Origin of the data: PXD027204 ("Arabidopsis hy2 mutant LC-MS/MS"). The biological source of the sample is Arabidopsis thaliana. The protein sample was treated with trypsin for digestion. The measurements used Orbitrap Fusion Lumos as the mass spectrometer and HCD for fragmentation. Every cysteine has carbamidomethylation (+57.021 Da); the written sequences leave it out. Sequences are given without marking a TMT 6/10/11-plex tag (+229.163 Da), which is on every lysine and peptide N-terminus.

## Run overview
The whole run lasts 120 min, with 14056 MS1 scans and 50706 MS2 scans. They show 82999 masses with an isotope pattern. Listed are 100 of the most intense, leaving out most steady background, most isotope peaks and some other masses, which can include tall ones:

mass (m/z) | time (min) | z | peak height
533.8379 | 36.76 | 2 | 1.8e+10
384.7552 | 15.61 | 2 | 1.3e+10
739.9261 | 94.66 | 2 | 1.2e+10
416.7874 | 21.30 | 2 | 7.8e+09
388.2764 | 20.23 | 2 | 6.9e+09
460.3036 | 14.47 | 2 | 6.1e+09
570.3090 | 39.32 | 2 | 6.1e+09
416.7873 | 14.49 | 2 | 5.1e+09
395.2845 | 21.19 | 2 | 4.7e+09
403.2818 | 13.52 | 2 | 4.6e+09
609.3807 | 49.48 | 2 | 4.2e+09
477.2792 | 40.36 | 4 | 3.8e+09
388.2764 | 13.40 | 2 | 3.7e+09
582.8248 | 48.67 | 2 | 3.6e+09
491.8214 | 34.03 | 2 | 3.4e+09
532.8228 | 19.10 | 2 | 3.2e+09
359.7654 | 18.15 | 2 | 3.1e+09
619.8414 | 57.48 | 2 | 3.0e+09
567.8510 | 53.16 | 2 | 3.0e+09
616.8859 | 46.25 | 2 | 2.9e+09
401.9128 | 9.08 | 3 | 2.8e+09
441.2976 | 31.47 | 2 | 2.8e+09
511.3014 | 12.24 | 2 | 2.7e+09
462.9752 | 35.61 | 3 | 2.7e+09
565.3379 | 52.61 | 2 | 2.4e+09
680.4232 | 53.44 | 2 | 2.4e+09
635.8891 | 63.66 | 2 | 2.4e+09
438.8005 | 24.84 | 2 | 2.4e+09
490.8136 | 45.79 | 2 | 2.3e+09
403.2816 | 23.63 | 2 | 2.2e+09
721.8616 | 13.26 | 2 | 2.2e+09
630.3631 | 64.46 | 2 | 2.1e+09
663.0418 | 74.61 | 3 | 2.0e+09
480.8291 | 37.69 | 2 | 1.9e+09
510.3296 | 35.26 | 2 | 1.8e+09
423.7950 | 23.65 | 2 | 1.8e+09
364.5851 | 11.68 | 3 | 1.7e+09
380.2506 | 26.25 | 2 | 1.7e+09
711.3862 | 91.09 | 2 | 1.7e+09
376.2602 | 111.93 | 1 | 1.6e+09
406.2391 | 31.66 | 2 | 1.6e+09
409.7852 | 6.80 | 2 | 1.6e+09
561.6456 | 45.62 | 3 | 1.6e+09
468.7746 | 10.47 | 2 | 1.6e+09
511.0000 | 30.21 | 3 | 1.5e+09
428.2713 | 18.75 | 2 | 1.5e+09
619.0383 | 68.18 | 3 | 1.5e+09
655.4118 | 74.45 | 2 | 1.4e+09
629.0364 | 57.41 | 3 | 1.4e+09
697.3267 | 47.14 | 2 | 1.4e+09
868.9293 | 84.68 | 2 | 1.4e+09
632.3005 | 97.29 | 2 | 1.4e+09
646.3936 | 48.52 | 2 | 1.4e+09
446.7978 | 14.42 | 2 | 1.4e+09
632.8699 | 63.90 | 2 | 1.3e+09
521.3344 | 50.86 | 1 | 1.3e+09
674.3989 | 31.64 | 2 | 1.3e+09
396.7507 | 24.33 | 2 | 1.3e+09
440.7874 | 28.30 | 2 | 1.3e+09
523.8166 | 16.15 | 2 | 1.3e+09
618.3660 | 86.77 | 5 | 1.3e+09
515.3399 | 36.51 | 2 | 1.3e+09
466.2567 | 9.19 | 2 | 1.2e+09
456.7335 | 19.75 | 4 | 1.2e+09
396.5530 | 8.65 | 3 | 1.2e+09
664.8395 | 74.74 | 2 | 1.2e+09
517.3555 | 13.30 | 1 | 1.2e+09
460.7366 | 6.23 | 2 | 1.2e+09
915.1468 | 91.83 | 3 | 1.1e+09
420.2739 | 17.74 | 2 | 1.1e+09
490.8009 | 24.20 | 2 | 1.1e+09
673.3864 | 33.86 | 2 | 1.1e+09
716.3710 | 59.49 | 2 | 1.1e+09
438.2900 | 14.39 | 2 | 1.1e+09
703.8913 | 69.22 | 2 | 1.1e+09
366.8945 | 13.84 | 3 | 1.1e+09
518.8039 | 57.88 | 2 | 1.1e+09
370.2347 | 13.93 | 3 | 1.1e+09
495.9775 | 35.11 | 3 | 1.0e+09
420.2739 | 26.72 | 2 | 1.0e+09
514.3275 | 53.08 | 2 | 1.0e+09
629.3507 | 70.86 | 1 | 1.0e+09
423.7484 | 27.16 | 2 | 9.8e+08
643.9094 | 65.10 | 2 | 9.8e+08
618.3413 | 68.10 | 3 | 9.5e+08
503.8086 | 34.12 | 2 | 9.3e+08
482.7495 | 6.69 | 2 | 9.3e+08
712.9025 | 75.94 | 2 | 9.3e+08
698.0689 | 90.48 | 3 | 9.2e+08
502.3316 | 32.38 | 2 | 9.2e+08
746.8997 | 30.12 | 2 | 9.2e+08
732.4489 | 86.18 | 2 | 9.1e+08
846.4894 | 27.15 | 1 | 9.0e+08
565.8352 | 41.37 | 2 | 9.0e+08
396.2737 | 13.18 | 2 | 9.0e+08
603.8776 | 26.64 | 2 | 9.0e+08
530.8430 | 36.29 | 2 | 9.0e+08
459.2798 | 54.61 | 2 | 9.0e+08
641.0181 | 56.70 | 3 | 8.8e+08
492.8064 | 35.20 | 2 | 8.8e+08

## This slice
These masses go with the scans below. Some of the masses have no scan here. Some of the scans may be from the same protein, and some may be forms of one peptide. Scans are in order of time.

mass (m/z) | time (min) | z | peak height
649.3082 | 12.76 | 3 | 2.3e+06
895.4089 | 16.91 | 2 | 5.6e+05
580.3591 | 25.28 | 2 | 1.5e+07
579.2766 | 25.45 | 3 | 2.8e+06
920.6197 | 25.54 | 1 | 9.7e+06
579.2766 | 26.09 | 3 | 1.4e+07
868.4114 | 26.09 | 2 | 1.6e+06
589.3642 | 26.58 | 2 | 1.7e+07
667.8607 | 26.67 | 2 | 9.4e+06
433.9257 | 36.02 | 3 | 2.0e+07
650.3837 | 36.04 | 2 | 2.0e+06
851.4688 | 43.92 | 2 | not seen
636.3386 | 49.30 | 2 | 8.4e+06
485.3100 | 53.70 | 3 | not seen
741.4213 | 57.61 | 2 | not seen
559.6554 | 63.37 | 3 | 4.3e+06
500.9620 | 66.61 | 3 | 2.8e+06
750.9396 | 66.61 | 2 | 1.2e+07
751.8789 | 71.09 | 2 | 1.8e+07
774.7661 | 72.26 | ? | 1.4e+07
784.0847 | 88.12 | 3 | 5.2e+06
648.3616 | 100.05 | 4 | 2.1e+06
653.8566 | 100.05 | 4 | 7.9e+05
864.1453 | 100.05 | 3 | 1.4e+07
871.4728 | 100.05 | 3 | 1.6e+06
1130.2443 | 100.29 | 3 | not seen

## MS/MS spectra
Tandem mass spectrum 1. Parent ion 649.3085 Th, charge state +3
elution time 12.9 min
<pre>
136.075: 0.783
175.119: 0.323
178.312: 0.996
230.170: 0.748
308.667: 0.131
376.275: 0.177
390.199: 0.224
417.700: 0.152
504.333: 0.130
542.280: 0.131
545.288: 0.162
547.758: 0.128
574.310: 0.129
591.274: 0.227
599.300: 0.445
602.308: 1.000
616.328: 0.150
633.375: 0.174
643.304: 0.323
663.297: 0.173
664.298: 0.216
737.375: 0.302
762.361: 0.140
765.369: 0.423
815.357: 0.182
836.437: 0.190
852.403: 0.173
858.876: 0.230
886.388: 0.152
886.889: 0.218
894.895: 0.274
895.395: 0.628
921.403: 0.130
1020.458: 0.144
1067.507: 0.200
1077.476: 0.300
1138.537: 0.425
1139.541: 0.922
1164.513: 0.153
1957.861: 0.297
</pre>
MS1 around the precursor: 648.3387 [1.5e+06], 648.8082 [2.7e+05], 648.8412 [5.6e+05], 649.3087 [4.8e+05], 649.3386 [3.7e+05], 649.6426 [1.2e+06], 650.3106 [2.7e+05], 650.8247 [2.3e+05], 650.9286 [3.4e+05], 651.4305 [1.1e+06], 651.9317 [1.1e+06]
Peptide candidates:
#1 SGGGGGYSGGGGSYGGGGGRR 0.90
From: Glycine-rich RNA-binding protein 7 (RBG7, Q03250)
Annotation:
<pre>
136.075: 0.783 Imm-Y
175.119: 0.323 y1
178.312: 0.996 ?
230.170: 0.748 whole tag
308.667: 0.131 y7^2
376.275: 0.177 ?
390.199: 0.224 y8^2
417.700: 0.152 ?
504.333: 0.130 ?
542.280: 0.131 y6-NH3
545.288: 0.162 b5
547.758: 0.128 y13^2
574.310: 0.129 a6
591.274: 0.227 y14^2
599.300: 0.445 y7-NH3
602.308: 1.000 b6
616.328: 0.150 y7
633.375: 0.174 ?
643.304: 0.323 p-H2O^3
663.297: 0.173 ?
664.298: 0.216 y15-NH3^2
737.375: 0.302 a7
762.361: 0.140 y8-NH3
765.369: 0.423 b7
815.357: 0.182 y20^2
836.437: 0.190 ?
852.403: 0.173 b8
858.876: 0.230 ?
886.388: 0.152 ?
886.889: 0.218 ?
894.895: 0.274 ?
895.395: 0.628 ?
921.403: 0.130 ?
1020.458: 0.144 y12-NH3
1067.507: 0.200 ?
1077.476: 0.300 y13-NH3
1138.537: 0.425 ?
1139.541: 0.922 ?
1164.513: 0.153 y14-NH3
1957.861: 0.297 ?
</pre>

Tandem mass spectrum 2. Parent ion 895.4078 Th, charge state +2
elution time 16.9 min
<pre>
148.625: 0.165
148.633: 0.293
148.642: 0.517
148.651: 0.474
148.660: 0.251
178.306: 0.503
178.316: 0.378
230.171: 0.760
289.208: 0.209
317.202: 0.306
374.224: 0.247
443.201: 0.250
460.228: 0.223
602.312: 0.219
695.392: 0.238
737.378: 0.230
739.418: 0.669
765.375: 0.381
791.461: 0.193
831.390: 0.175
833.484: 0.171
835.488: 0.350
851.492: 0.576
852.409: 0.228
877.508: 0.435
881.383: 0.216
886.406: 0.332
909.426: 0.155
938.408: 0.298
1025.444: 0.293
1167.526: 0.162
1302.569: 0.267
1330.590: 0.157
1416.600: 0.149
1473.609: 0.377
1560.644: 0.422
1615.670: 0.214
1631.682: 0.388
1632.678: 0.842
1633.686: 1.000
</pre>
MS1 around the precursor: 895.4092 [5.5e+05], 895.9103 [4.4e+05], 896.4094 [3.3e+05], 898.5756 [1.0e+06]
Compared with scan 1, the neutral mass is about 156.10 Da lighter. Shared peaks include scan 1's b6, b7 and b8. Moved by the same mass: scan 1's y7 to 460.23 (y6 here).
Peptide candidates:
#1 SGGGGGYSGGGGSYGGGGGR 0.99
From: Glycine-rich RNA-binding protein 7 (RBG7, Q03250)
Annotation:
<pre>
148.625: 0.165 ?
148.633: 0.293 ?
148.642: 0.517 ?
148.651: 0.474 ?
148.660: 0.251 ?
178.306: 0.503 ?
178.316: 0.378 ?
230.171: 0.760 whole tag
289.208: 0.209 a1
317.202: 0.306 b1
374.224: 0.247 b2
443.201: 0.250 y6-NH3
460.228: 0.223 y6
602.312: 0.219 b6
695.392: 0.238 ?
737.378: 0.230 a7
739.418: 0.669 ?
765.375: 0.381 b7
791.461: 0.193 ?
831.390: 0.175 ?
833.484: 0.171 ?
835.488: 0.350 ?
851.492: 0.576 ?
852.409: 0.228 b8
877.508: 0.435 ?
881.383: 0.216 y11
886.406: 0.332 p-H2O^2
909.426: 0.155 b9
938.408: 0.298 y12
1025.444: 0.293 y13
1167.526: 0.162 b13
1302.569: 0.267 ?
1330.590: 0.157 b14
1416.600: 0.149 y18
1473.609: 0.377 y19
1560.644: 0.422 ?
1615.670: 0.214 ?
1631.682: 0.388 ?
1632.678: 0.842 ?
1633.686: 1.000 ?
</pre>

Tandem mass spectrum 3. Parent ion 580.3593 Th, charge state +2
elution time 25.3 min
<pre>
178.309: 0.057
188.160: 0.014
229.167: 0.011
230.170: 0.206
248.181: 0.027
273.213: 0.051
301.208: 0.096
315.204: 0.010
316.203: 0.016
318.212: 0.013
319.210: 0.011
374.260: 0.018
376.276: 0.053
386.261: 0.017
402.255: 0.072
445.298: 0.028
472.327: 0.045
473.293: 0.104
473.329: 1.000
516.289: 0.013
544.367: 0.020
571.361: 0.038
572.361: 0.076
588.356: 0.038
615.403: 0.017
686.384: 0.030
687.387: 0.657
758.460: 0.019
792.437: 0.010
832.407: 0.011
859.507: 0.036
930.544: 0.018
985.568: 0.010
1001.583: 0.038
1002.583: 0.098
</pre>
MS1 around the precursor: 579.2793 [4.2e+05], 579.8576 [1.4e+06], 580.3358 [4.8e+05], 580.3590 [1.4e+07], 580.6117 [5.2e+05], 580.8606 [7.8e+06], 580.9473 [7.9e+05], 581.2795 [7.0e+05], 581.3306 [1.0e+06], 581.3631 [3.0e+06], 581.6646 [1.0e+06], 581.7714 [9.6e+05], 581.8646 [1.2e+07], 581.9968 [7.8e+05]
Peptide candidates:
#1 AISADPK 0.30
#2 something unlisted 0.70
From: TPR12 (At1g78120, A0A178W863), if the peptide is right
Annotation:
<pre>
178.309: 0.057 ?
188.160: 0.014 ?
229.167: 0.011 ?
230.170: 0.206 whole tag
248.181: 0.027 ?
273.213: 0.051 a1
301.208: 0.096 b1
315.204: 0.010 ?
316.203: 0.016 ?
318.212: 0.013 ?
319.210: 0.011 ?
374.260: 0.018 ?
376.276: 0.053 y1
386.261: 0.017 ?
402.255: 0.072 ?
445.298: 0.028 ?
472.327: 0.045 ?
473.293: 0.104 ?
473.329: 1.000 y2
516.289: 0.013 ?
544.367: 0.020 a4
571.361: 0.038 ?
572.361: 0.076 b4
588.356: 0.038 y3
615.403: 0.017 ?
686.384: 0.030 ?
687.387: 0.657 b5
758.460: 0.019 ?
792.437: 0.010 ?
832.407: 0.011 ?
859.507: 0.036 y6
930.544: 0.018 ?
985.568: 0.010 ?
1001.583: 0.038 ?
1002.583: 0.098 ?
</pre>

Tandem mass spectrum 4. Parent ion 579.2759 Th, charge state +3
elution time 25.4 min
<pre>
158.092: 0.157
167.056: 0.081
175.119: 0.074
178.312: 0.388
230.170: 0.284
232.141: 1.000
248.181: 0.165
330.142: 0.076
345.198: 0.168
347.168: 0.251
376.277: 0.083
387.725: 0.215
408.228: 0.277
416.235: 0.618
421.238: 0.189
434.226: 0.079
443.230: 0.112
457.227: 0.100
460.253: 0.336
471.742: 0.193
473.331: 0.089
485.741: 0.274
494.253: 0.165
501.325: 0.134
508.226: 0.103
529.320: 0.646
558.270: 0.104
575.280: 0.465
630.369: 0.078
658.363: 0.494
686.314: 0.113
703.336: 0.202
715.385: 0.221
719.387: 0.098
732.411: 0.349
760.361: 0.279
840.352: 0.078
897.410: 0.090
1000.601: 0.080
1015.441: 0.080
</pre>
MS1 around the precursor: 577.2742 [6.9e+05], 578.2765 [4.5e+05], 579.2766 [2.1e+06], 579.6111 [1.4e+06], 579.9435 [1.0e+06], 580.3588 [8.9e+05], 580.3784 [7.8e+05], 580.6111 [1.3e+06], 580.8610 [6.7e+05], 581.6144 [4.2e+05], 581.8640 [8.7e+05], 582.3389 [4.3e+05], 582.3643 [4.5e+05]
Peptide candidates:
#1 DAIEGM[Oxidation]NGQDLDGR 0.99
From: Glycine-rich RNA-binding protein 7 (RBG7, Q03250)
Annotation:
<pre>
158.092: 0.157 y1-NH3
167.056: 0.081 ?
175.119: 0.074 y1
178.312: 0.388 ?
230.170: 0.284 whole tag
232.141: 1.000 y2
248.181: 0.165 ?
330.142: 0.076 y3-NH3
345.198: 0.168 b1
347.168: 0.251 y3
376.277: 0.083 ?
387.725: 0.215 ?
408.228: 0.277 ?
416.235: 0.618 b2
421.238: 0.189 ?
434.226: 0.079 ?
443.230: 0.112 y4-NH3
457.227: 0.100 ?
460.253: 0.336 y4
471.742: 0.193 ?
473.331: 0.089 ?
485.741: 0.274 ?
494.253: 0.165 ?
501.325: 0.134 a3
508.226: 0.103 ?
529.320: 0.646 b3
558.270: 0.104 ?
575.280: 0.465 y5
630.369: 0.078 a4
658.363: 0.494 b4
686.314: 0.113 y6-NH3
703.336: 0.202 y6
715.385: 0.221 b5
719.387: 0.098 ?
732.411: 0.349 ?
760.361: 0.279 y7
840.352: 0.078 ?
897.410: 0.090 ?
1000.601: 0.080 ?
1015.441: 0.080 ?
</pre>

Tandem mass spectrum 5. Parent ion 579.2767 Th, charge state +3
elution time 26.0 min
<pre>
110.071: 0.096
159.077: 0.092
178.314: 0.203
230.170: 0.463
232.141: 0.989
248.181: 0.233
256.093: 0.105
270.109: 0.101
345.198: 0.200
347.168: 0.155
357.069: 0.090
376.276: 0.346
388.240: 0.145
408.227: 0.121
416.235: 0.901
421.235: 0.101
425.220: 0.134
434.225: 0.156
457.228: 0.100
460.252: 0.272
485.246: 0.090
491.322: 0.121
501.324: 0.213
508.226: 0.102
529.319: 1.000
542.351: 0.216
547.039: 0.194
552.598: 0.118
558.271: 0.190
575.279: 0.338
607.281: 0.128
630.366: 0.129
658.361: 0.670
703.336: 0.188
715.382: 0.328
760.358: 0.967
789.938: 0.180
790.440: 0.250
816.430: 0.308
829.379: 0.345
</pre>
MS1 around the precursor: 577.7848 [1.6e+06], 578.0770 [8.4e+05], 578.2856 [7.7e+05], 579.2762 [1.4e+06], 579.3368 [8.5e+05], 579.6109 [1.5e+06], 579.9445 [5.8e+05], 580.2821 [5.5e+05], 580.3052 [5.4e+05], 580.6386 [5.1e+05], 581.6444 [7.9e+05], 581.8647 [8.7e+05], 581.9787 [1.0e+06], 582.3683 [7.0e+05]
The same precursor as scan 4. Recurring here: that scan's b4, b5, y2, y3, y4, y5, y6 and y7.
Peptide candidates:
#1 DAIEGM[Oxidation]NGQDLDGR 0.99
From: Glycine-rich RNA-binding protein 7 (RBG7, Q03250)
Annotation:
<pre>
110.071: 0.096 ?
159.077: 0.092 ?
178.314: 0.203 ?
230.170: 0.463 whole tag
232.141: 0.989 y2
248.181: 0.233 ?
256.093: 0.105 ?
270.109: 0.101 ?
345.198: 0.200 b1
347.168: 0.155 y3
357.069: 0.090 ?
376.276: 0.346 ?
388.240: 0.145 a2
408.227: 0.121 ?
416.235: 0.901 b2
421.235: 0.101 ?
425.220: 0.134 ?
434.225: 0.156 ?
457.228: 0.100 ?
460.252: 0.272 y4
485.246: 0.090 ?
491.322: 0.121 ?
501.324: 0.213 a3
508.226: 0.102 ?
529.319: 1.000 b3
542.351: 0.216 ?
547.039: 0.194 ?
552.598: 0.118 ?
558.271: 0.190 ?
575.279: 0.338 y5
607.281: 0.128 ?
630.366: 0.129 a4
658.361: 0.670 b4
703.336: 0.188 y6
715.382: 0.328 b5
760.358: 0.967 y7
789.938: 0.180 ?
790.440: 0.250 ?
816.430: 0.308 ?
829.379: 0.345 ?
</pre>

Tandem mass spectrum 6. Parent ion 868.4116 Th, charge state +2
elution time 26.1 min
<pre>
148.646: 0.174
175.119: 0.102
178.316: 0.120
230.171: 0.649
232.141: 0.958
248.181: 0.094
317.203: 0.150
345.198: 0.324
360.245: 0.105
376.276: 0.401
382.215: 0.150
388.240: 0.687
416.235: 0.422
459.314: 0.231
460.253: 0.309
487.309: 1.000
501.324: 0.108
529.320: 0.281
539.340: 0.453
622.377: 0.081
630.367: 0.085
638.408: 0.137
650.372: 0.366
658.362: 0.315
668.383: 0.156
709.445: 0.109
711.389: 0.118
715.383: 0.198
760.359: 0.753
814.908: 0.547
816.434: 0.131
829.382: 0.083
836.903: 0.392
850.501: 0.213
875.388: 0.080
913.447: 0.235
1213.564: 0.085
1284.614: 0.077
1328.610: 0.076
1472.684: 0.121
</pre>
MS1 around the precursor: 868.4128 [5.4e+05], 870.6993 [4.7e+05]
The same neutral mass as scan 5, at another charge and at about the same time. The peaks in common include that scan's b1, b2, b3, b4, b5, y2, y4 and y7.
Peptide candidates:
#1 DAIEGM[Oxidation]NGQDLDGR 0.99
From: Glycine-rich RNA-binding protein 7 (RBG7, Q03250)
Annotation:
<pre>
148.646: 0.174 ?
175.119: 0.102 y1
178.316: 0.120 ?
230.171: 0.649 whole tag
232.141: 0.958 y2
248.181: 0.094 ?
317.203: 0.150 a1
345.198: 0.324 b1
360.245: 0.105 ?
376.276: 0.401 ?
382.215: 0.150 ?
388.240: 0.687 a2
416.235: 0.422 b2
459.314: 0.231 ?
460.253: 0.309 y4
487.309: 1.000 ?
501.324: 0.108 a3
529.320: 0.281 b3
539.340: 0.453 ?
622.377: 0.081 ?
630.367: 0.085 a4
638.408: 0.137 ?
650.372: 0.366 ?
658.362: 0.315 b4
668.383: 0.156 ?
709.445: 0.109 ?
711.389: 0.118 ?
715.383: 0.198 b5
760.359: 0.753 y7
814.908: 0.547 ?
816.434: 0.131 ?
829.382: 0.083 ?
836.903: 0.392 ?
850.501: 0.213 ?
875.388: 0.080 ?
913.447: 0.235 ?
1213.564: 0.085 ?
1284.614: 0.077 ?
1328.610: 0.076 ?
1472.684: 0.121 ?
</pre>

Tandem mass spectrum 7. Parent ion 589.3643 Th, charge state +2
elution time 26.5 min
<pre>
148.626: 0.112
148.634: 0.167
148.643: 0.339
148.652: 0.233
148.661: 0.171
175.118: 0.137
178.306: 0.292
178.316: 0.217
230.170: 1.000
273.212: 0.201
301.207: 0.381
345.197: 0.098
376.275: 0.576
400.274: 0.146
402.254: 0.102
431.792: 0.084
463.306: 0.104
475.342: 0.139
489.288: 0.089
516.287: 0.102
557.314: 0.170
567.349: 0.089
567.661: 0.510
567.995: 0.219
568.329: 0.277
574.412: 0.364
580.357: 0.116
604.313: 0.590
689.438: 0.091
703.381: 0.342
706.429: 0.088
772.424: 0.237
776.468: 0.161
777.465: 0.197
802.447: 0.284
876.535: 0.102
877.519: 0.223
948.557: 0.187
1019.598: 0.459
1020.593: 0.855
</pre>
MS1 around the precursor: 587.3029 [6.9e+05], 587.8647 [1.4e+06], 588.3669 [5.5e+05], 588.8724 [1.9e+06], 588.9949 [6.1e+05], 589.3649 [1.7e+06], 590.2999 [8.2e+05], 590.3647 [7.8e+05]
Peptide candidates:
#1 ATSDVVK 0.99
From: Protein TEEBE (TEB, O22940)
Annotation:
<pre>
148.626: 0.112 ?
148.634: 0.167 ?
148.643: 0.339 ?
148.652: 0.233 ?
148.661: 0.171 ?
175.118: 0.137 ?
178.306: 0.292 ?
178.316: 0.217 ?
230.170: 1.000 whole tag
273.212: 0.201 a1
301.207: 0.381 b1
345.197: 0.098 ?
376.275: 0.576 y1
400.274: 0.146 ?
402.254: 0.102 b2
431.792: 0.084 ?
463.306: 0.104 ?
475.342: 0.139 y2
489.288: 0.089 b3
516.287: 0.102 ?
557.314: 0.170 ?
567.349: 0.089 ?
567.661: 0.510 ?
567.995: 0.219 ?
568.329: 0.277 ?
574.412: 0.364 y3
580.357: 0.116 p-H2O^2
604.313: 0.590 b4
689.438: 0.091 y4
703.381: 0.342 b5
706.429: 0.088 ?
772.424: 0.237 ?
776.468: 0.161 y5
777.465: 0.197 ?
802.447: 0.284 b6
876.535: 0.102 ?
877.519: 0.223 y6
948.557: 0.187 ?
1019.598: 0.459 ?
1020.593: 0.855 ?
</pre>

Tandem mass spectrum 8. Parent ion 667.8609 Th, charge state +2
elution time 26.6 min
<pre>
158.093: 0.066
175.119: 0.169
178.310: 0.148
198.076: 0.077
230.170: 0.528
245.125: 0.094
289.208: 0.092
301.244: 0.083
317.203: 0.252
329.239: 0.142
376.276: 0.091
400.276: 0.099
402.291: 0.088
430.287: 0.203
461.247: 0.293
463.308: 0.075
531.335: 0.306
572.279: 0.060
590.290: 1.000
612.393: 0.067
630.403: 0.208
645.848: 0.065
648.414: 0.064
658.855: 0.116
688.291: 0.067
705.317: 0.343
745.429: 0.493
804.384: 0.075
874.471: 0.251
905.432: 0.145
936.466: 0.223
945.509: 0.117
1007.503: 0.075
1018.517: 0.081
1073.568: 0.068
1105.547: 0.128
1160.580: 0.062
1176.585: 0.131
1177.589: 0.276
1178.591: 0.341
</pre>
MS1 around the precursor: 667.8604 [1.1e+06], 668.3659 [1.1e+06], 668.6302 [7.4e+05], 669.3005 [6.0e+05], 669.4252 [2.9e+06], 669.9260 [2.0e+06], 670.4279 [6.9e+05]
Peptide candidates:
#1 SITVN[Deamidated]EAQSR 0.99
From: Glycine-rich RNA-binding protein 7 (RBG7, Q03250)
Annotation:
<pre>
158.093: 0.066 y1-NH3
175.119: 0.169 y1
178.310: 0.148 ?
198.076: 0.077 ?
230.170: 0.528 whole tag
245.125: 0.094 y2-NH3
289.208: 0.092 a1
301.244: 0.083 ?
317.203: 0.252 b1
329.239: 0.142 ?
376.276: 0.091 ?
400.276: 0.099 ?
402.291: 0.088 a2
430.287: 0.203 b2
461.247: 0.293 y4
463.308: 0.075 ?
531.335: 0.306 b3
572.279: 0.060 y5-H2O
590.290: 1.000 y5
612.393: 0.067 b4-H2O
630.403: 0.208 b4
645.848: 0.065 ?
648.414: 0.064 ?
658.855: 0.116 p-H2O^2
688.291: 0.067 y6-NH3
705.317: 0.343 y6
745.429: 0.493 b5
804.384: 0.075 y7
874.471: 0.251 b6
905.432: 0.145 y8
936.466: 0.223 ?
945.509: 0.117 b7
1007.503: 0.075 ?
1018.517: 0.081 y9
1073.568: 0.068 b8
1105.547: 0.128 ?
1160.580: 0.062 ?
1176.585: 0.131 ?
1177.589: 0.276 ?
1178.591: 0.341 ?
</pre>

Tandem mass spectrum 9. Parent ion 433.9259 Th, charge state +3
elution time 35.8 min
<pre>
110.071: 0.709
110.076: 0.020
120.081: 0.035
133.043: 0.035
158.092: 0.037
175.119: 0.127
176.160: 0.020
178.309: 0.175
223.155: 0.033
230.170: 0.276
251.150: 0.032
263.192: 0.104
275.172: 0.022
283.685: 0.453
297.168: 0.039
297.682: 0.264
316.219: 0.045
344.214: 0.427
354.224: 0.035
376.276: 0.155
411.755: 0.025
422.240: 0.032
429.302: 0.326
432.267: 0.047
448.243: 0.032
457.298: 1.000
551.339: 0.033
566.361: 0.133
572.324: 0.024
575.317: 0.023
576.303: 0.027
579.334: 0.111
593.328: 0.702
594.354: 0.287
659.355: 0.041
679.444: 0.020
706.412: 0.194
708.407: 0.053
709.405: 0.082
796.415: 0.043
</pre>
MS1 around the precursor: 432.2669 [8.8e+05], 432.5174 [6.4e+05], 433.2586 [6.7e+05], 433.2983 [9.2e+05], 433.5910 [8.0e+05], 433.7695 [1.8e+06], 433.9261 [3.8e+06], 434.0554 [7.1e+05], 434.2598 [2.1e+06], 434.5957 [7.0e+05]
Peptide candidates:
#1 NLHLCGK 0.99
From: hypothetical protein (At5g41050, A0A178UR30)
Annotation:
<pre>
110.071: 0.709 Imm-H
110.076: 0.020 ?
120.081: 0.035 ?
133.043: 0.035 Imm-C(cam)
158.092: 0.037 ?
175.119: 0.127 ?
176.160: 0.020 ?
178.309: 0.175 ?
223.155: 0.033 int. LH-CO
230.170: 0.276 whole tag
251.150: 0.032 int. LH
263.192: 0.104 ?
275.172: 0.022 ?
283.685: 0.453 ?
297.168: 0.039 y3^2
297.682: 0.264 b3^2
316.219: 0.045 a1
344.214: 0.427 b1
354.224: 0.035 b4^2
376.276: 0.155 y1
411.755: 0.025 ?
422.240: 0.032 y5^2
429.302: 0.326 a2
432.267: 0.047 ?
448.243: 0.032 ?
457.298: 1.000 b2
551.339: 0.033 ?
566.361: 0.133 a3
572.324: 0.024 ?
575.317: 0.023 y3-H2O
576.303: 0.027 y3-NH3
579.334: 0.111 ?
593.328: 0.702 y3
594.354: 0.287 b3
659.355: 0.041 ?
679.444: 0.020 ?
706.412: 0.194 y4
708.407: 0.053 ?
709.405: 0.082 ?
796.415: 0.043 ?
</pre>

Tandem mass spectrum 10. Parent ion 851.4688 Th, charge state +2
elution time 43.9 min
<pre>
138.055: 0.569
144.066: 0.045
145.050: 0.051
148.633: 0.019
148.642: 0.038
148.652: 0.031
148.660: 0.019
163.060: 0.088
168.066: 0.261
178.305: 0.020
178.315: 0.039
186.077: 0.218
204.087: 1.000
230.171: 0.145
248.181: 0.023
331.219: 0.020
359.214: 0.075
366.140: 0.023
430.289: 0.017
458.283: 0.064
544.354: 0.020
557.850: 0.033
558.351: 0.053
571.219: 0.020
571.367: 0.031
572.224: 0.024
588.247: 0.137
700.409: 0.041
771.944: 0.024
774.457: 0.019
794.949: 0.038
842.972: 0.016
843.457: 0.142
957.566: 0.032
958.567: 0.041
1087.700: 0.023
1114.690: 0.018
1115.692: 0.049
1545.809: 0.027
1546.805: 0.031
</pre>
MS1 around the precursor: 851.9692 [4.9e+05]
Peptide candidates: no confident match

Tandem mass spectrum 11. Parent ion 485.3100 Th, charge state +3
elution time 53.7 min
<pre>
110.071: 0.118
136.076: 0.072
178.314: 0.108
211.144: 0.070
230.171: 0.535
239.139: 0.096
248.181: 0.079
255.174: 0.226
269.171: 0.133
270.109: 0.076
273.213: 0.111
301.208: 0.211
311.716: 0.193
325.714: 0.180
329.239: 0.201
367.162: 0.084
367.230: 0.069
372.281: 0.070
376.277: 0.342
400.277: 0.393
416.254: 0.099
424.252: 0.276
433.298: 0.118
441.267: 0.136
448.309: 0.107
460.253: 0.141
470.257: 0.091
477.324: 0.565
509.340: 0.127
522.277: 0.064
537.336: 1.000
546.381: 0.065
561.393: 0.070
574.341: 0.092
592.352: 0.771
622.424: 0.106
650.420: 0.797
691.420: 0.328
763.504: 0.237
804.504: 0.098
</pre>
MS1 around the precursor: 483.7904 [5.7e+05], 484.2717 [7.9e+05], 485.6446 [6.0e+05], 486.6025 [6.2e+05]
Peptide candidates:
#1 HGLILVDTK 0.99
From: Phosphoribosylaminoimidazole-succinocarboxamide synthase, chloroplastic (PUR7, P38025)
Annotation:
<pre>
110.071: 0.118 Imm-H
136.076: 0.072 ?
178.314: 0.108 ?
211.144: 0.070 ?
230.171: 0.535 whole tag
239.139: 0.096 ?
248.181: 0.079 ?
255.174: 0.226 ?
269.171: 0.133 b3^2
270.109: 0.076 ?
273.213: 0.111 ?
301.208: 0.211 ?
311.716: 0.193 ?
325.714: 0.180 b4^2
329.239: 0.201 ?
367.162: 0.084 ?
367.230: 0.069 b1
372.281: 0.070 ?
376.277: 0.342 y1
400.277: 0.393 ?
416.254: 0.099 ?
424.252: 0.276 b2
433.298: 0.118 ?
441.267: 0.136 ?
448.309: 0.107 ?
460.253: 0.141 ?
470.257: 0.091 ?
477.324: 0.565 y2
509.340: 0.127 a3
522.277: 0.064 ?
537.336: 1.000 b3
546.381: 0.065 ?
561.393: 0.070 ?
574.341: 0.092 y3-H2O
592.352: 0.771 y3
622.424: 0.106 a4
650.420: 0.797 b4
691.420: 0.328 y4
763.504: 0.237 b5
804.504: 0.098 y5
</pre>

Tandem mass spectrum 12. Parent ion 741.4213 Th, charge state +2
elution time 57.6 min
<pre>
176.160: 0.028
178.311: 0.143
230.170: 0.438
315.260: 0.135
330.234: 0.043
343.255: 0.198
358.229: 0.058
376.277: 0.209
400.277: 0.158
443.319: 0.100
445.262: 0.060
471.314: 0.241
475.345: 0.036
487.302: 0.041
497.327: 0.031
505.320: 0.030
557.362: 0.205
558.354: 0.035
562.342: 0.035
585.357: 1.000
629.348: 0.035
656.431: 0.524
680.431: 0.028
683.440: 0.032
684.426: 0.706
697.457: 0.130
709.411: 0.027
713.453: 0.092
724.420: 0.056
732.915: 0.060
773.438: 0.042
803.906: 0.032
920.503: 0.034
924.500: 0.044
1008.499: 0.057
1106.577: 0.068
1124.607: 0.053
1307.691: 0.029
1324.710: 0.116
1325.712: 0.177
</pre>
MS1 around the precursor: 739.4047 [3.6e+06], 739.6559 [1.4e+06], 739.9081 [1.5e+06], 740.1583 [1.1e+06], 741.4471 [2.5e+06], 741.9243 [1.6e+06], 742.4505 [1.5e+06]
Peptide candidates:
#1 QSLTNFADK 0.90
From: RNA-binding NOB1-like protein (NOB1, Q9FLL1)
Annotation:
<pre>
176.160: 0.028 ?
178.311: 0.143 ?
230.170: 0.438 whole tag
315.260: 0.135 ?
330.234: 0.043 a1
343.255: 0.198 ?
358.229: 0.058 b1
376.277: 0.209 y1
400.277: 0.158 ?
443.319: 0.100 ?
445.262: 0.060 b2
471.314: 0.241 ?
475.345: 0.036 ?
487.302: 0.041 ?
497.327: 0.031 ?
505.320: 0.030 ?
557.362: 0.205 ?
558.354: 0.035 ?
562.342: 0.035 y3
585.357: 1.000 ?
629.348: 0.035 ?
656.431: 0.524 ?
680.431: 0.028 ?
683.440: 0.032 ?
684.426: 0.706 ?
697.457: 0.130 ?
709.411: 0.027 y4
713.453: 0.092 ?
724.420: 0.056 ?
732.915: 0.060 p-NH3^2
773.438: 0.042 b5
803.906: 0.032 ?
920.503: 0.034 b6
924.500: 0.044 y6
1008.499: 0.057 ?
1106.577: 0.068 b8
1124.607: 0.053 y8
1307.691: 0.029 ?
1324.710: 0.116 ?
1325.712: 0.177 ?
</pre>

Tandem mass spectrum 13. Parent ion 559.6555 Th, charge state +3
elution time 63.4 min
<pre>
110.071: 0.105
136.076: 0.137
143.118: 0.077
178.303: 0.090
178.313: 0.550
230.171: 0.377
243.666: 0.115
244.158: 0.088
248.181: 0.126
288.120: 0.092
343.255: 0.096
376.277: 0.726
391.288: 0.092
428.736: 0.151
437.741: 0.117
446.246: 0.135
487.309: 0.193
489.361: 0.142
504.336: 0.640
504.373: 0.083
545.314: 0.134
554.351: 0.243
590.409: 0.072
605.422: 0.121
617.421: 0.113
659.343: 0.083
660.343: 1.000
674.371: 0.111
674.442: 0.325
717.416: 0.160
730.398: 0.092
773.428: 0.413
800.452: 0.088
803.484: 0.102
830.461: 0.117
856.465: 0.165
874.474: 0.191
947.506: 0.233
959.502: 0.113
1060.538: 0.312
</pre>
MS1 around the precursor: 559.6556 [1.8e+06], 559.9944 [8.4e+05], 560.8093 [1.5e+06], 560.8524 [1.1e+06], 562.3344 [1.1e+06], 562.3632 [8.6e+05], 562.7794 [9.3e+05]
Peptide candidates:
#1 SEVDITEGLQK 0.99
From: 60S ribosomal export protein NMD3 (AT9943_LOCUS6298, A0A7G2EB84)
Annotation:
<pre>
110.071: 0.105 ?
136.076: 0.137 ?
143.118: 0.077 ?
178.303: 0.090 ?
178.313: 0.550 ?
230.171: 0.377 whole tag
243.666: 0.115 ?
244.158: 0.088 y2-NH3^2
248.181: 0.126 ?
288.120: 0.092 int. TEG
343.255: 0.096 ?
376.277: 0.726 y1
391.288: 0.092 ?
428.736: 0.151 ?
437.741: 0.117 ?
446.246: 0.135 b2
487.309: 0.193 y2-NH3
489.361: 0.142 ?
504.336: 0.640 y2
504.373: 0.083 ?
545.314: 0.134 b3
554.351: 0.243 ?
590.409: 0.072 ?
605.422: 0.121 ?
617.421: 0.113 y3
659.343: 0.083 ?
660.343: 1.000 b4
674.371: 0.111 ?
674.442: 0.325 y4
717.416: 0.160 ?
730.398: 0.092 ?
773.428: 0.413 b5
800.452: 0.088 ?
803.484: 0.102 y5
830.461: 0.117 ?
856.465: 0.165 b6-H2O
874.474: 0.191 b6
947.506: 0.233 ?
959.502: 0.113 ?
1060.538: 0.312 b8
</pre>

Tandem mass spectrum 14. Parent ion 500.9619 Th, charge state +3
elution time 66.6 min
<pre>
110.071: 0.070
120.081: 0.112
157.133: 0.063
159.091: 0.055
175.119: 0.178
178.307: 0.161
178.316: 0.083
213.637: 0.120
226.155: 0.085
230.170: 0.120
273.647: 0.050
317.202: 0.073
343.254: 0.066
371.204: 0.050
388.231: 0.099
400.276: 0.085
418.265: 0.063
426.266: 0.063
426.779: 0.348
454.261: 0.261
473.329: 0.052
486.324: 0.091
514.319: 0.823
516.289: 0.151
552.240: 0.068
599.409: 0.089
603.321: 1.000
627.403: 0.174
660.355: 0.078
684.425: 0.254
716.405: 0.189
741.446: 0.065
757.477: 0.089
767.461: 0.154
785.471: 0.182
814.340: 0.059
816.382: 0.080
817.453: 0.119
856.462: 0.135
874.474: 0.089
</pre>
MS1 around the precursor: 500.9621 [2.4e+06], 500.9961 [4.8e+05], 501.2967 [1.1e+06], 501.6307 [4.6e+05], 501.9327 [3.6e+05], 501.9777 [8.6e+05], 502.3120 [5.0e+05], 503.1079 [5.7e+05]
Peptide candidates:
#1 LGNLGTISQNVR 0.99
From: Protein TEEBE (TEB, O22940)
Annotation:
<pre>
110.071: 0.070 ?
120.081: 0.112 ?
157.133: 0.063 ?
159.091: 0.055 ?
175.119: 0.178 y1
178.307: 0.161 ?
178.316: 0.083 ?
213.637: 0.120 ?
226.155: 0.085 ?
230.170: 0.120 whole tag
273.647: 0.050 ?
317.202: 0.073 ?
343.254: 0.066 b1
371.204: 0.050 y3-NH3
388.231: 0.099 y3
400.276: 0.085 b2
418.265: 0.063 ?
426.266: 0.063 ?
426.779: 0.348 ?
454.261: 0.261 ?
473.329: 0.052 ?
486.324: 0.091 a3
514.319: 0.823 b3
516.289: 0.151 y4
552.240: 0.068 ?
599.409: 0.089 a4
603.321: 1.000 y5
627.403: 0.174 b4
660.355: 0.078 ?
684.425: 0.254 b5
716.405: 0.189 y6
741.446: 0.065 ?
757.477: 0.089 a6
767.461: 0.154 b6-H2O
785.471: 0.182 b6
814.340: 0.059 ?
816.382: 0.080 ?
817.453: 0.119 y7
856.462: 0.135 y8-H2O
874.474: 0.089 y8
</pre>

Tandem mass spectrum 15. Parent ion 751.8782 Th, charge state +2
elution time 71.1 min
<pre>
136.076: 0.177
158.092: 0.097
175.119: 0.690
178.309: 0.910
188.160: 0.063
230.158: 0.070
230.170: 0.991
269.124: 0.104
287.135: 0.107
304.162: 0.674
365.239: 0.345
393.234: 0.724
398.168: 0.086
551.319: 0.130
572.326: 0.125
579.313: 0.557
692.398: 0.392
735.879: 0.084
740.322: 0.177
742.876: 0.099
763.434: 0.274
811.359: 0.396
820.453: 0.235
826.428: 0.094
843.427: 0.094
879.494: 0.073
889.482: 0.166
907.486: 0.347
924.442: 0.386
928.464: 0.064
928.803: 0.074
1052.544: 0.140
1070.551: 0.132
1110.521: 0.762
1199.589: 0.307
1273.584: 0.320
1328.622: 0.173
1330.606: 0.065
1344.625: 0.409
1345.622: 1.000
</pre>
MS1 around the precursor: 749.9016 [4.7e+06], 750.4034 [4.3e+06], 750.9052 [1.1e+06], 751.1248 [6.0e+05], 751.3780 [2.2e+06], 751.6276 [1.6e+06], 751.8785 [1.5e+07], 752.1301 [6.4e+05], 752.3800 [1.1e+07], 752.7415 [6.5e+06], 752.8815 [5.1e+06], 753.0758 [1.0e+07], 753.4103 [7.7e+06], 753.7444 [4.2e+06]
Peptide candidates:
#1 YWLAGSYEER 0.99
From: Phosphoribosylaminoimidazole-succinocarboxamide synthase, chloroplastic (PUR7, P38025)
Annotation:
<pre>
136.076: 0.177 Imm-Y
158.092: 0.097 y1-NH3
175.119: 0.690 y1
178.309: 0.910 ?
188.160: 0.063 ?
230.158: 0.070 ?
230.170: 0.991 whole tag
269.124: 0.104 ?
287.135: 0.107 y2-NH3
304.162: 0.674 y2
365.239: 0.345 a1
393.234: 0.724 b1
398.168: 0.086 ?
551.319: 0.130 a2
572.326: 0.125 ?
579.313: 0.557 b2
692.398: 0.392 b3
735.879: 0.084 ?
740.322: 0.177 y6
742.876: 0.099 p-H2O^2
763.434: 0.274 b4
811.359: 0.396 y7
820.453: 0.235 b5
826.428: 0.094 ?
843.427: 0.094 ?
879.494: 0.073 a6
889.482: 0.166 b6-H2O
907.486: 0.347 b6
924.442: 0.386 y8
928.464: 0.064 ?
928.803: 0.074 ?
1052.544: 0.140 b7-H2O
1070.551: 0.132 b7
1110.521: 0.762 y9
1199.589: 0.307 b8
1273.584: 0.320 ?
1328.622: 0.173 ?
1330.606: 0.065 ?
1344.625: 0.409 ?
1345.622: 1.000 ?
</pre>

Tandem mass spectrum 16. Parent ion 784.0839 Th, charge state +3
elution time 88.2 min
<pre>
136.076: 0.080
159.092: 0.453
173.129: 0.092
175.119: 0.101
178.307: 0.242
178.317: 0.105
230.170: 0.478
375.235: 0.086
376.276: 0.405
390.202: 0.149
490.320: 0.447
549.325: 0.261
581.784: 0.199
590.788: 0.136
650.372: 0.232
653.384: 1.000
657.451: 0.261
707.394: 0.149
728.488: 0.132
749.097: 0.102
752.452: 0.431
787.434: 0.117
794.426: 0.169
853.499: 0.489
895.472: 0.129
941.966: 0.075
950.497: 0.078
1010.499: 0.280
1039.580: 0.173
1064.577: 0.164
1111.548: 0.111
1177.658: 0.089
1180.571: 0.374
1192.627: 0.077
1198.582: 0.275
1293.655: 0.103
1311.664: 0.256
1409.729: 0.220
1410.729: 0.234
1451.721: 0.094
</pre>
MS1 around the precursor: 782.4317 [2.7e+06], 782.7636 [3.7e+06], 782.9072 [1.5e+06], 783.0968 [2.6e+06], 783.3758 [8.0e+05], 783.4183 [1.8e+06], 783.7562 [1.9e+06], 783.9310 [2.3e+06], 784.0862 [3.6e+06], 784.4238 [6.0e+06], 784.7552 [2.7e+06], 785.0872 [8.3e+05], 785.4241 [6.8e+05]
Peptide candidates:
#1 GYVTGSTDTSLWTVYNK 0.99
From: Phosphoribosylaminoimidazole-succinocarboxamide synthase, chloroplastic (PUR7, P38025)
Annotation:
<pre>
136.076: 0.080 Imm-Y
159.092: 0.453 Imm-W
173.129: 0.092 ?
175.119: 0.101 ?
178.307: 0.242 ?
178.317: 0.105 ?
230.170: 0.478 whole tag
375.235: 0.086 ?
376.276: 0.405 y1
390.202: 0.149 ?
490.320: 0.447 y2
549.325: 0.261 b3
581.784: 0.199 ?
590.788: 0.136 ?
650.372: 0.232 b4
653.384: 1.000 y3
657.451: 0.261 ?
707.394: 0.149 b5
728.488: 0.132 ?
749.097: 0.102 ?
752.452: 0.431 y4
787.434: 0.117 ?
794.426: 0.169 b6
853.499: 0.489 y5
895.472: 0.129 b7
941.966: 0.075 ?
950.497: 0.078 ?
1010.499: 0.280 b8
1039.580: 0.173 y6
1064.577: 0.164 ?
1111.548: 0.111 b9
1177.658: 0.089 ?
1180.571: 0.374 b10-H2O
1192.627: 0.077 ?
1198.582: 0.275 b10
1293.655: 0.103 b11-H2O
1311.664: 0.256 b11
1409.729: 0.220 ?
1410.729: 0.234 ?
1451.721: 0.094 ?
</pre>

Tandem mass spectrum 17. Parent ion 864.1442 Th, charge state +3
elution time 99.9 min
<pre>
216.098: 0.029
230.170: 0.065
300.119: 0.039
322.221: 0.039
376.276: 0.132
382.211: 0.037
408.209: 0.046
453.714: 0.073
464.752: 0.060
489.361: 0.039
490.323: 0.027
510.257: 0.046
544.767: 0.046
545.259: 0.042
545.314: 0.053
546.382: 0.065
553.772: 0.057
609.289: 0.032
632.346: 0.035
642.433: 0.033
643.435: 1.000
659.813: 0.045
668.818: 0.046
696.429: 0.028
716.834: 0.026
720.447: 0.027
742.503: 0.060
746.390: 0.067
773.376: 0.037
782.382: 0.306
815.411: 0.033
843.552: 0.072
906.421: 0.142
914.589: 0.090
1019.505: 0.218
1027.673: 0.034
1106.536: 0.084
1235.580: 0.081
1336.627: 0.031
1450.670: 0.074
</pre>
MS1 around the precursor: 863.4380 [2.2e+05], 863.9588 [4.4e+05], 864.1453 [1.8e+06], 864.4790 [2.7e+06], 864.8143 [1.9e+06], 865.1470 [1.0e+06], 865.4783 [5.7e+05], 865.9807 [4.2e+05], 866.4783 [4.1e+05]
Peptide candidates:
#1 DSLSNCLSETNLLATVPGLK 0.99
From: Phosphoribosylaminoimidazole-succinocarboxamide synthase, chloroplastic (PUR7, P38025)
Annotation:
<pre>
216.098: 0.029 int. TN
230.170: 0.065 whole tag
300.119: 0.039 ?
322.221: 0.039 y4^2
376.276: 0.132 y1
382.211: 0.037 ?
408.209: 0.046 ?
453.714: 0.073 ?
464.752: 0.060 ?
489.361: 0.039 y2
490.323: 0.027 ?
510.257: 0.046 ?
544.767: 0.046 ?
545.259: 0.042 ?
545.314: 0.053 b3
546.382: 0.065 y3
553.772: 0.057 ?
609.289: 0.032 ?
632.346: 0.035 b4
642.433: 0.033 ?
643.435: 1.000 y4
659.813: 0.045 ?
668.818: 0.046 ?
696.429: 0.028 ?
716.834: 0.026 ?
720.447: 0.027 ?
742.503: 0.060 y5
746.390: 0.067 b5
773.376: 0.037 ?
782.382: 0.306 ?
815.411: 0.033 ?
843.552: 0.072 y6
906.421: 0.142 b6
914.589: 0.090 y7
1019.505: 0.218 b7
1027.673: 0.034 y8
1106.536: 0.084 b8
1235.580: 0.081 b9
1336.627: 0.031 b10
1450.670: 0.074 b11
</pre>

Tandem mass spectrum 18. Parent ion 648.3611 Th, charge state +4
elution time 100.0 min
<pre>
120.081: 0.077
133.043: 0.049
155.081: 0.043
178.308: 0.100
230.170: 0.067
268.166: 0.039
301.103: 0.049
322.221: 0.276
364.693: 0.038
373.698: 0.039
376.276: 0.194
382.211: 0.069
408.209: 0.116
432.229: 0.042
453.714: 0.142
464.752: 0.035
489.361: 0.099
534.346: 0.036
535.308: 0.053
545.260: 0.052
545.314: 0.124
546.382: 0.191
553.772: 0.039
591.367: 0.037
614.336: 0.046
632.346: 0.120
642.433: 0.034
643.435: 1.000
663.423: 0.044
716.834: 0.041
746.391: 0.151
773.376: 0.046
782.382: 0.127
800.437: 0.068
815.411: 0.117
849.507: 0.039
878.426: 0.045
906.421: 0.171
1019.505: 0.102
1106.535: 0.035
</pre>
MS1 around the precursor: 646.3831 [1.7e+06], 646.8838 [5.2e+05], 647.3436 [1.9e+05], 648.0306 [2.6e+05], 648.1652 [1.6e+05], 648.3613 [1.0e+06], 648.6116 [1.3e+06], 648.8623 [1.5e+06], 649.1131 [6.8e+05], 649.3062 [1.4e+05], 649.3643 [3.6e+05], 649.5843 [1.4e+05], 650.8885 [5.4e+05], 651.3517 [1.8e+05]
The same neutral mass as scan 17, in a different charge state and at about the same time. Shared peaks include that scan's b6, b7, b8, y1, y2, y3, y4 and y4^2.
Peptide candidates:
#1 DSLSNCLSETNLLATVPGLK 0.99
From: Phosphoribosylaminoimidazole-succinocarboxamide synthase, chloroplastic (PUR7, P38025)
Annotation:
<pre>
120.081: 0.077 ?
133.043: 0.049 Imm-C(cam)
155.081: 0.043 int. PG
178.308: 0.100 ?
230.170: 0.067 whole tag
268.166: 0.039 int. PGL
301.103: 0.049 ?
322.221: 0.276 y4^2
364.693: 0.038 ?
373.698: 0.039 ?
376.276: 0.194 y1
382.211: 0.069 ?
408.209: 0.116 ?
432.229: 0.042 b2
453.714: 0.142 ?
464.752: 0.035 ?
489.361: 0.099 y2
534.346: 0.036 ?
535.308: 0.053 ?
545.260: 0.052 ?
545.314: 0.124 b3
546.382: 0.191 y3
553.772: 0.039 ?
591.367: 0.037 ?
614.336: 0.046 b4-H2O
632.346: 0.120 b4
642.433: 0.034 ?
643.435: 1.000 y4
663.423: 0.044 ?
716.834: 0.041 ?
746.391: 0.151 b5
773.376: 0.046 ?
782.382: 0.127 ?
800.437: 0.068 ?
815.411: 0.117 ?
849.507: 0.039 ?
878.426: 0.045 a6
906.421: 0.171 b6
1019.505: 0.102 b7
1106.535: 0.035 b8
</pre>

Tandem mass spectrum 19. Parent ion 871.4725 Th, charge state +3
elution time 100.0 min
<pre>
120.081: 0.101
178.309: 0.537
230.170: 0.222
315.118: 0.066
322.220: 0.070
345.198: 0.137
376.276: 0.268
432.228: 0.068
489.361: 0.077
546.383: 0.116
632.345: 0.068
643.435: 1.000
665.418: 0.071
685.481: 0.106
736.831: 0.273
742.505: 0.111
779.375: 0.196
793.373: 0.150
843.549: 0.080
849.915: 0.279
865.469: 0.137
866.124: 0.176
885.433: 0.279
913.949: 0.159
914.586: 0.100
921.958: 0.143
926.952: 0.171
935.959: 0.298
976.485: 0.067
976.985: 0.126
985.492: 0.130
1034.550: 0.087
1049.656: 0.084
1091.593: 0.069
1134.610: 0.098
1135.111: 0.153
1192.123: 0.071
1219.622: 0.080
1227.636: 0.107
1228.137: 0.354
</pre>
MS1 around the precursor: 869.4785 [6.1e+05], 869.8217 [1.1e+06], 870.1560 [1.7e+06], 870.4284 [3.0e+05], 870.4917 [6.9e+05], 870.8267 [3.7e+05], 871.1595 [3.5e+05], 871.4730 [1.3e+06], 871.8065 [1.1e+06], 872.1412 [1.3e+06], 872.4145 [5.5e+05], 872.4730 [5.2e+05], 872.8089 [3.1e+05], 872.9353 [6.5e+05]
Compared with scan 18, this peptide measures about 21.98 Da heavier. Shared peaks include that scan's b2, b4, y1, y2, y3, y4 and y4^2.
Peptide candidates:
#1 DSLSNCLSETNLLATVPGLK plus a sodium ion in place of a proton (+21.982 Da), site not determined 0.90
From: Phosphoribosylaminoimidazole-succinocarboxamide synthase, chloroplastic (PUR7, P38025)
Annotation:
<pre>
120.081: 0.101 ?
178.309: 0.537 ?
230.170: 0.222 whole tag
315.118: 0.066 ?
322.220: 0.070 y4^2
345.198: 0.137 b1
376.276: 0.268 y1
432.228: 0.068 b2
489.361: 0.077 y2
546.383: 0.116 y3
632.345: 0.068 b4
643.435: 1.000 y4
665.418: 0.071 ?
685.481: 0.106 ?
736.831: 0.273 ?
742.505: 0.111 y5
779.375: 0.196 ?
793.373: 0.150 ?
843.549: 0.080 y6
849.915: 0.279 ?
865.469: 0.137 p-H2O^3
866.124: 0.176 ?
885.433: 0.279 ?
913.949: 0.159 ?
914.586: 0.100 y7
921.958: 0.143 ?
926.952: 0.171 ?
935.959: 0.298 ?
976.485: 0.067 ?
976.985: 0.126 ?
985.492: 0.130 ?
1034.550: 0.087 y17^2
1049.656: 0.084 ?
1091.593: 0.069 ?
1134.610: 0.098 y19^2
1135.111: 0.153 y19^2 isotope
1192.123: 0.071 ?
1219.622: 0.080 ?
1227.636: 0.107 ?
1228.137: 0.354 ?
</pre>

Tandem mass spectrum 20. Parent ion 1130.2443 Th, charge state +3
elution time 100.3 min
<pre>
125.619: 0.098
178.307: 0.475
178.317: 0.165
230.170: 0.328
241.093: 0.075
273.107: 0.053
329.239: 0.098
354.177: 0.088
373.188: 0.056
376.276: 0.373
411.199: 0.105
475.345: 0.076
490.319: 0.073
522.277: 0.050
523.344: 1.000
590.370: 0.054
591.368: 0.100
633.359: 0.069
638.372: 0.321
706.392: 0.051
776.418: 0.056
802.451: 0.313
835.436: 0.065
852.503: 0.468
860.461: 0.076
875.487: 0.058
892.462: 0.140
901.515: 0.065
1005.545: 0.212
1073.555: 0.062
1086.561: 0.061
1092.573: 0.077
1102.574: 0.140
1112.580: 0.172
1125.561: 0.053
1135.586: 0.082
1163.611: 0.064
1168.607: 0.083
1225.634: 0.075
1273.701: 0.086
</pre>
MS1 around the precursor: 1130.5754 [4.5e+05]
Peptide candidates:
#1 YELQELYGIDNSITQGTAASGLEDTGGK 0.90
From: Probable E3 ubiquitin-protein ligase LUL3 (LUL3, Q84ME1)
Annotation:
<pre>
125.619: 0.098 ?
178.307: 0.475 ?
178.317: 0.165 ?
230.170: 0.328 whole tag
241.093: 0.075 ?
273.107: 0.053 ?
329.239: 0.098 ?
354.177: 0.088 ?
373.188: 0.056 ?
376.276: 0.373 y1
411.199: 0.105 ?
475.345: 0.076 ?
490.319: 0.073 y3
522.277: 0.050 b2
523.344: 1.000 ?
590.370: 0.054 ?
591.368: 0.100 y4
633.359: 0.069 ?
638.372: 0.321 ?
706.392: 0.051 y5
776.418: 0.056 ?
802.451: 0.313 ?
835.436: 0.065 y6
852.503: 0.468 ?
860.461: 0.076 ?
875.487: 0.058 ?
892.462: 0.140 b5
901.515: 0.065 ?
1005.545: 0.212 b6
1073.555: 0.062 ?
1086.561: 0.061 ?
1092.573: 0.077 y9
1102.574: 0.140 ?
1112.580: 0.172 ?
1125.561: 0.053 ?
1135.586: 0.082 ?
1163.611: 0.064 y10
1168.607: 0.083 b7
1225.634: 0.075 b8
1273.701: 0.086 ?
</pre>

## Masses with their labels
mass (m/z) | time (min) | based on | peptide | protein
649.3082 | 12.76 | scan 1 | SGGGGGYSGGGGSYGGGGGRR | RBG7
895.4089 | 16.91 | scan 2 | SGGGGGYSGGGGSYGGGGGR | RBG7
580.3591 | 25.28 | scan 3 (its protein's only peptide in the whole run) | AISADPK (only a guess) | TPR12 (A0A178W863), if the peptide is right (rests on one peptide)
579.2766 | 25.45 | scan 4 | DAIEGM[Oxidation]NGQDLDGR | RBG7
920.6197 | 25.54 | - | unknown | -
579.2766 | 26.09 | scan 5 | DAIEGM[Oxidation]NGQDLDGR | RBG7
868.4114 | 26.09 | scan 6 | DAIEGM[Oxidation]NGQDLDGR | RBG7
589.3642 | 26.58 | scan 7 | ATSDVVK | TEB
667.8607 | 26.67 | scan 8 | SITVN[Deamidated]EAQSR | RBG7
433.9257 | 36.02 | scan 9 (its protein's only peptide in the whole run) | NLHLCGK | hypothetical protein (A0A178UR30) (rests on one peptide)
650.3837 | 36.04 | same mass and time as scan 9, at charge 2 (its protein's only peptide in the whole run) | NLHLCGK | hypothetical protein (A0A178UR30) (rests on one peptide)
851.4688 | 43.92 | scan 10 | unknown | -
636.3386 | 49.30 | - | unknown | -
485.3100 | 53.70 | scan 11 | HGLILVDTK | PUR7
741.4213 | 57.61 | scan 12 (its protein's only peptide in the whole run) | QSLTNFADK | NOB1 (rests on one peptide)
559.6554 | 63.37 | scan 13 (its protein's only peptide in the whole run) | SEVDITEGLQK | 60S ribosomal export protein NMD3 (A0A7G2EB84) (rests on one peptide)
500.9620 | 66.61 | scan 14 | LGNLGTISQNVR | TEB
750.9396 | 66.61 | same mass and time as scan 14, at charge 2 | LGNLGTISQNVR | TEB
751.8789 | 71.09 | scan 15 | YWLAGSYEER | PUR7
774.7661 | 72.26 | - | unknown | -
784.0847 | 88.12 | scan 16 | GYVTGSTDTSLWTVYNK | PUR7
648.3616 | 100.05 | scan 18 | DSLSNCLSETNLLATVPGLK | PUR7
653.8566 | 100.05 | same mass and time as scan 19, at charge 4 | DSLSNCLSETNLLATVPGLK with a sodium ion in place of a proton (+21.982 Da); the site is not settled | PUR7
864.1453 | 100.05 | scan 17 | DSLSNCLSETNLLATVPGLK | PUR7
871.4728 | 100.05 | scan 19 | DSLSNCLSETNLLATVPGLK + a sodium ion in place of a proton (+21.982 Da) (site open) | PUR7
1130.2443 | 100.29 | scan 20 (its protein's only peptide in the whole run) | YELQELYGIDNSITQGTAASGLEDTGGK | LUL3 (rests on one peptide)

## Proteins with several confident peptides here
- Scans 1, 2, 4, 5, 6 and 8: 4 peptides of Glycine-rich RNA-binding protein 7 (RBG7, Q03250). These scans cover residues 64-87 and 105-125 of its 176 residues.
- Scans 7 and 14: 2 peptides of Protein TEEBE (TEB, O22940). These scans cover residues 93-104 and 158-164 of its 370 residues.
- Scans 11, 15, 16, 17, 18 and 19: 4 peptides of Phosphoribosylaminoimidazole-succinocarboxamide synthase, chloroplastic (PUR7, P38025). These scans cover residues 88-107, 193-209, 284-292 and 317-326 of its 411 residues.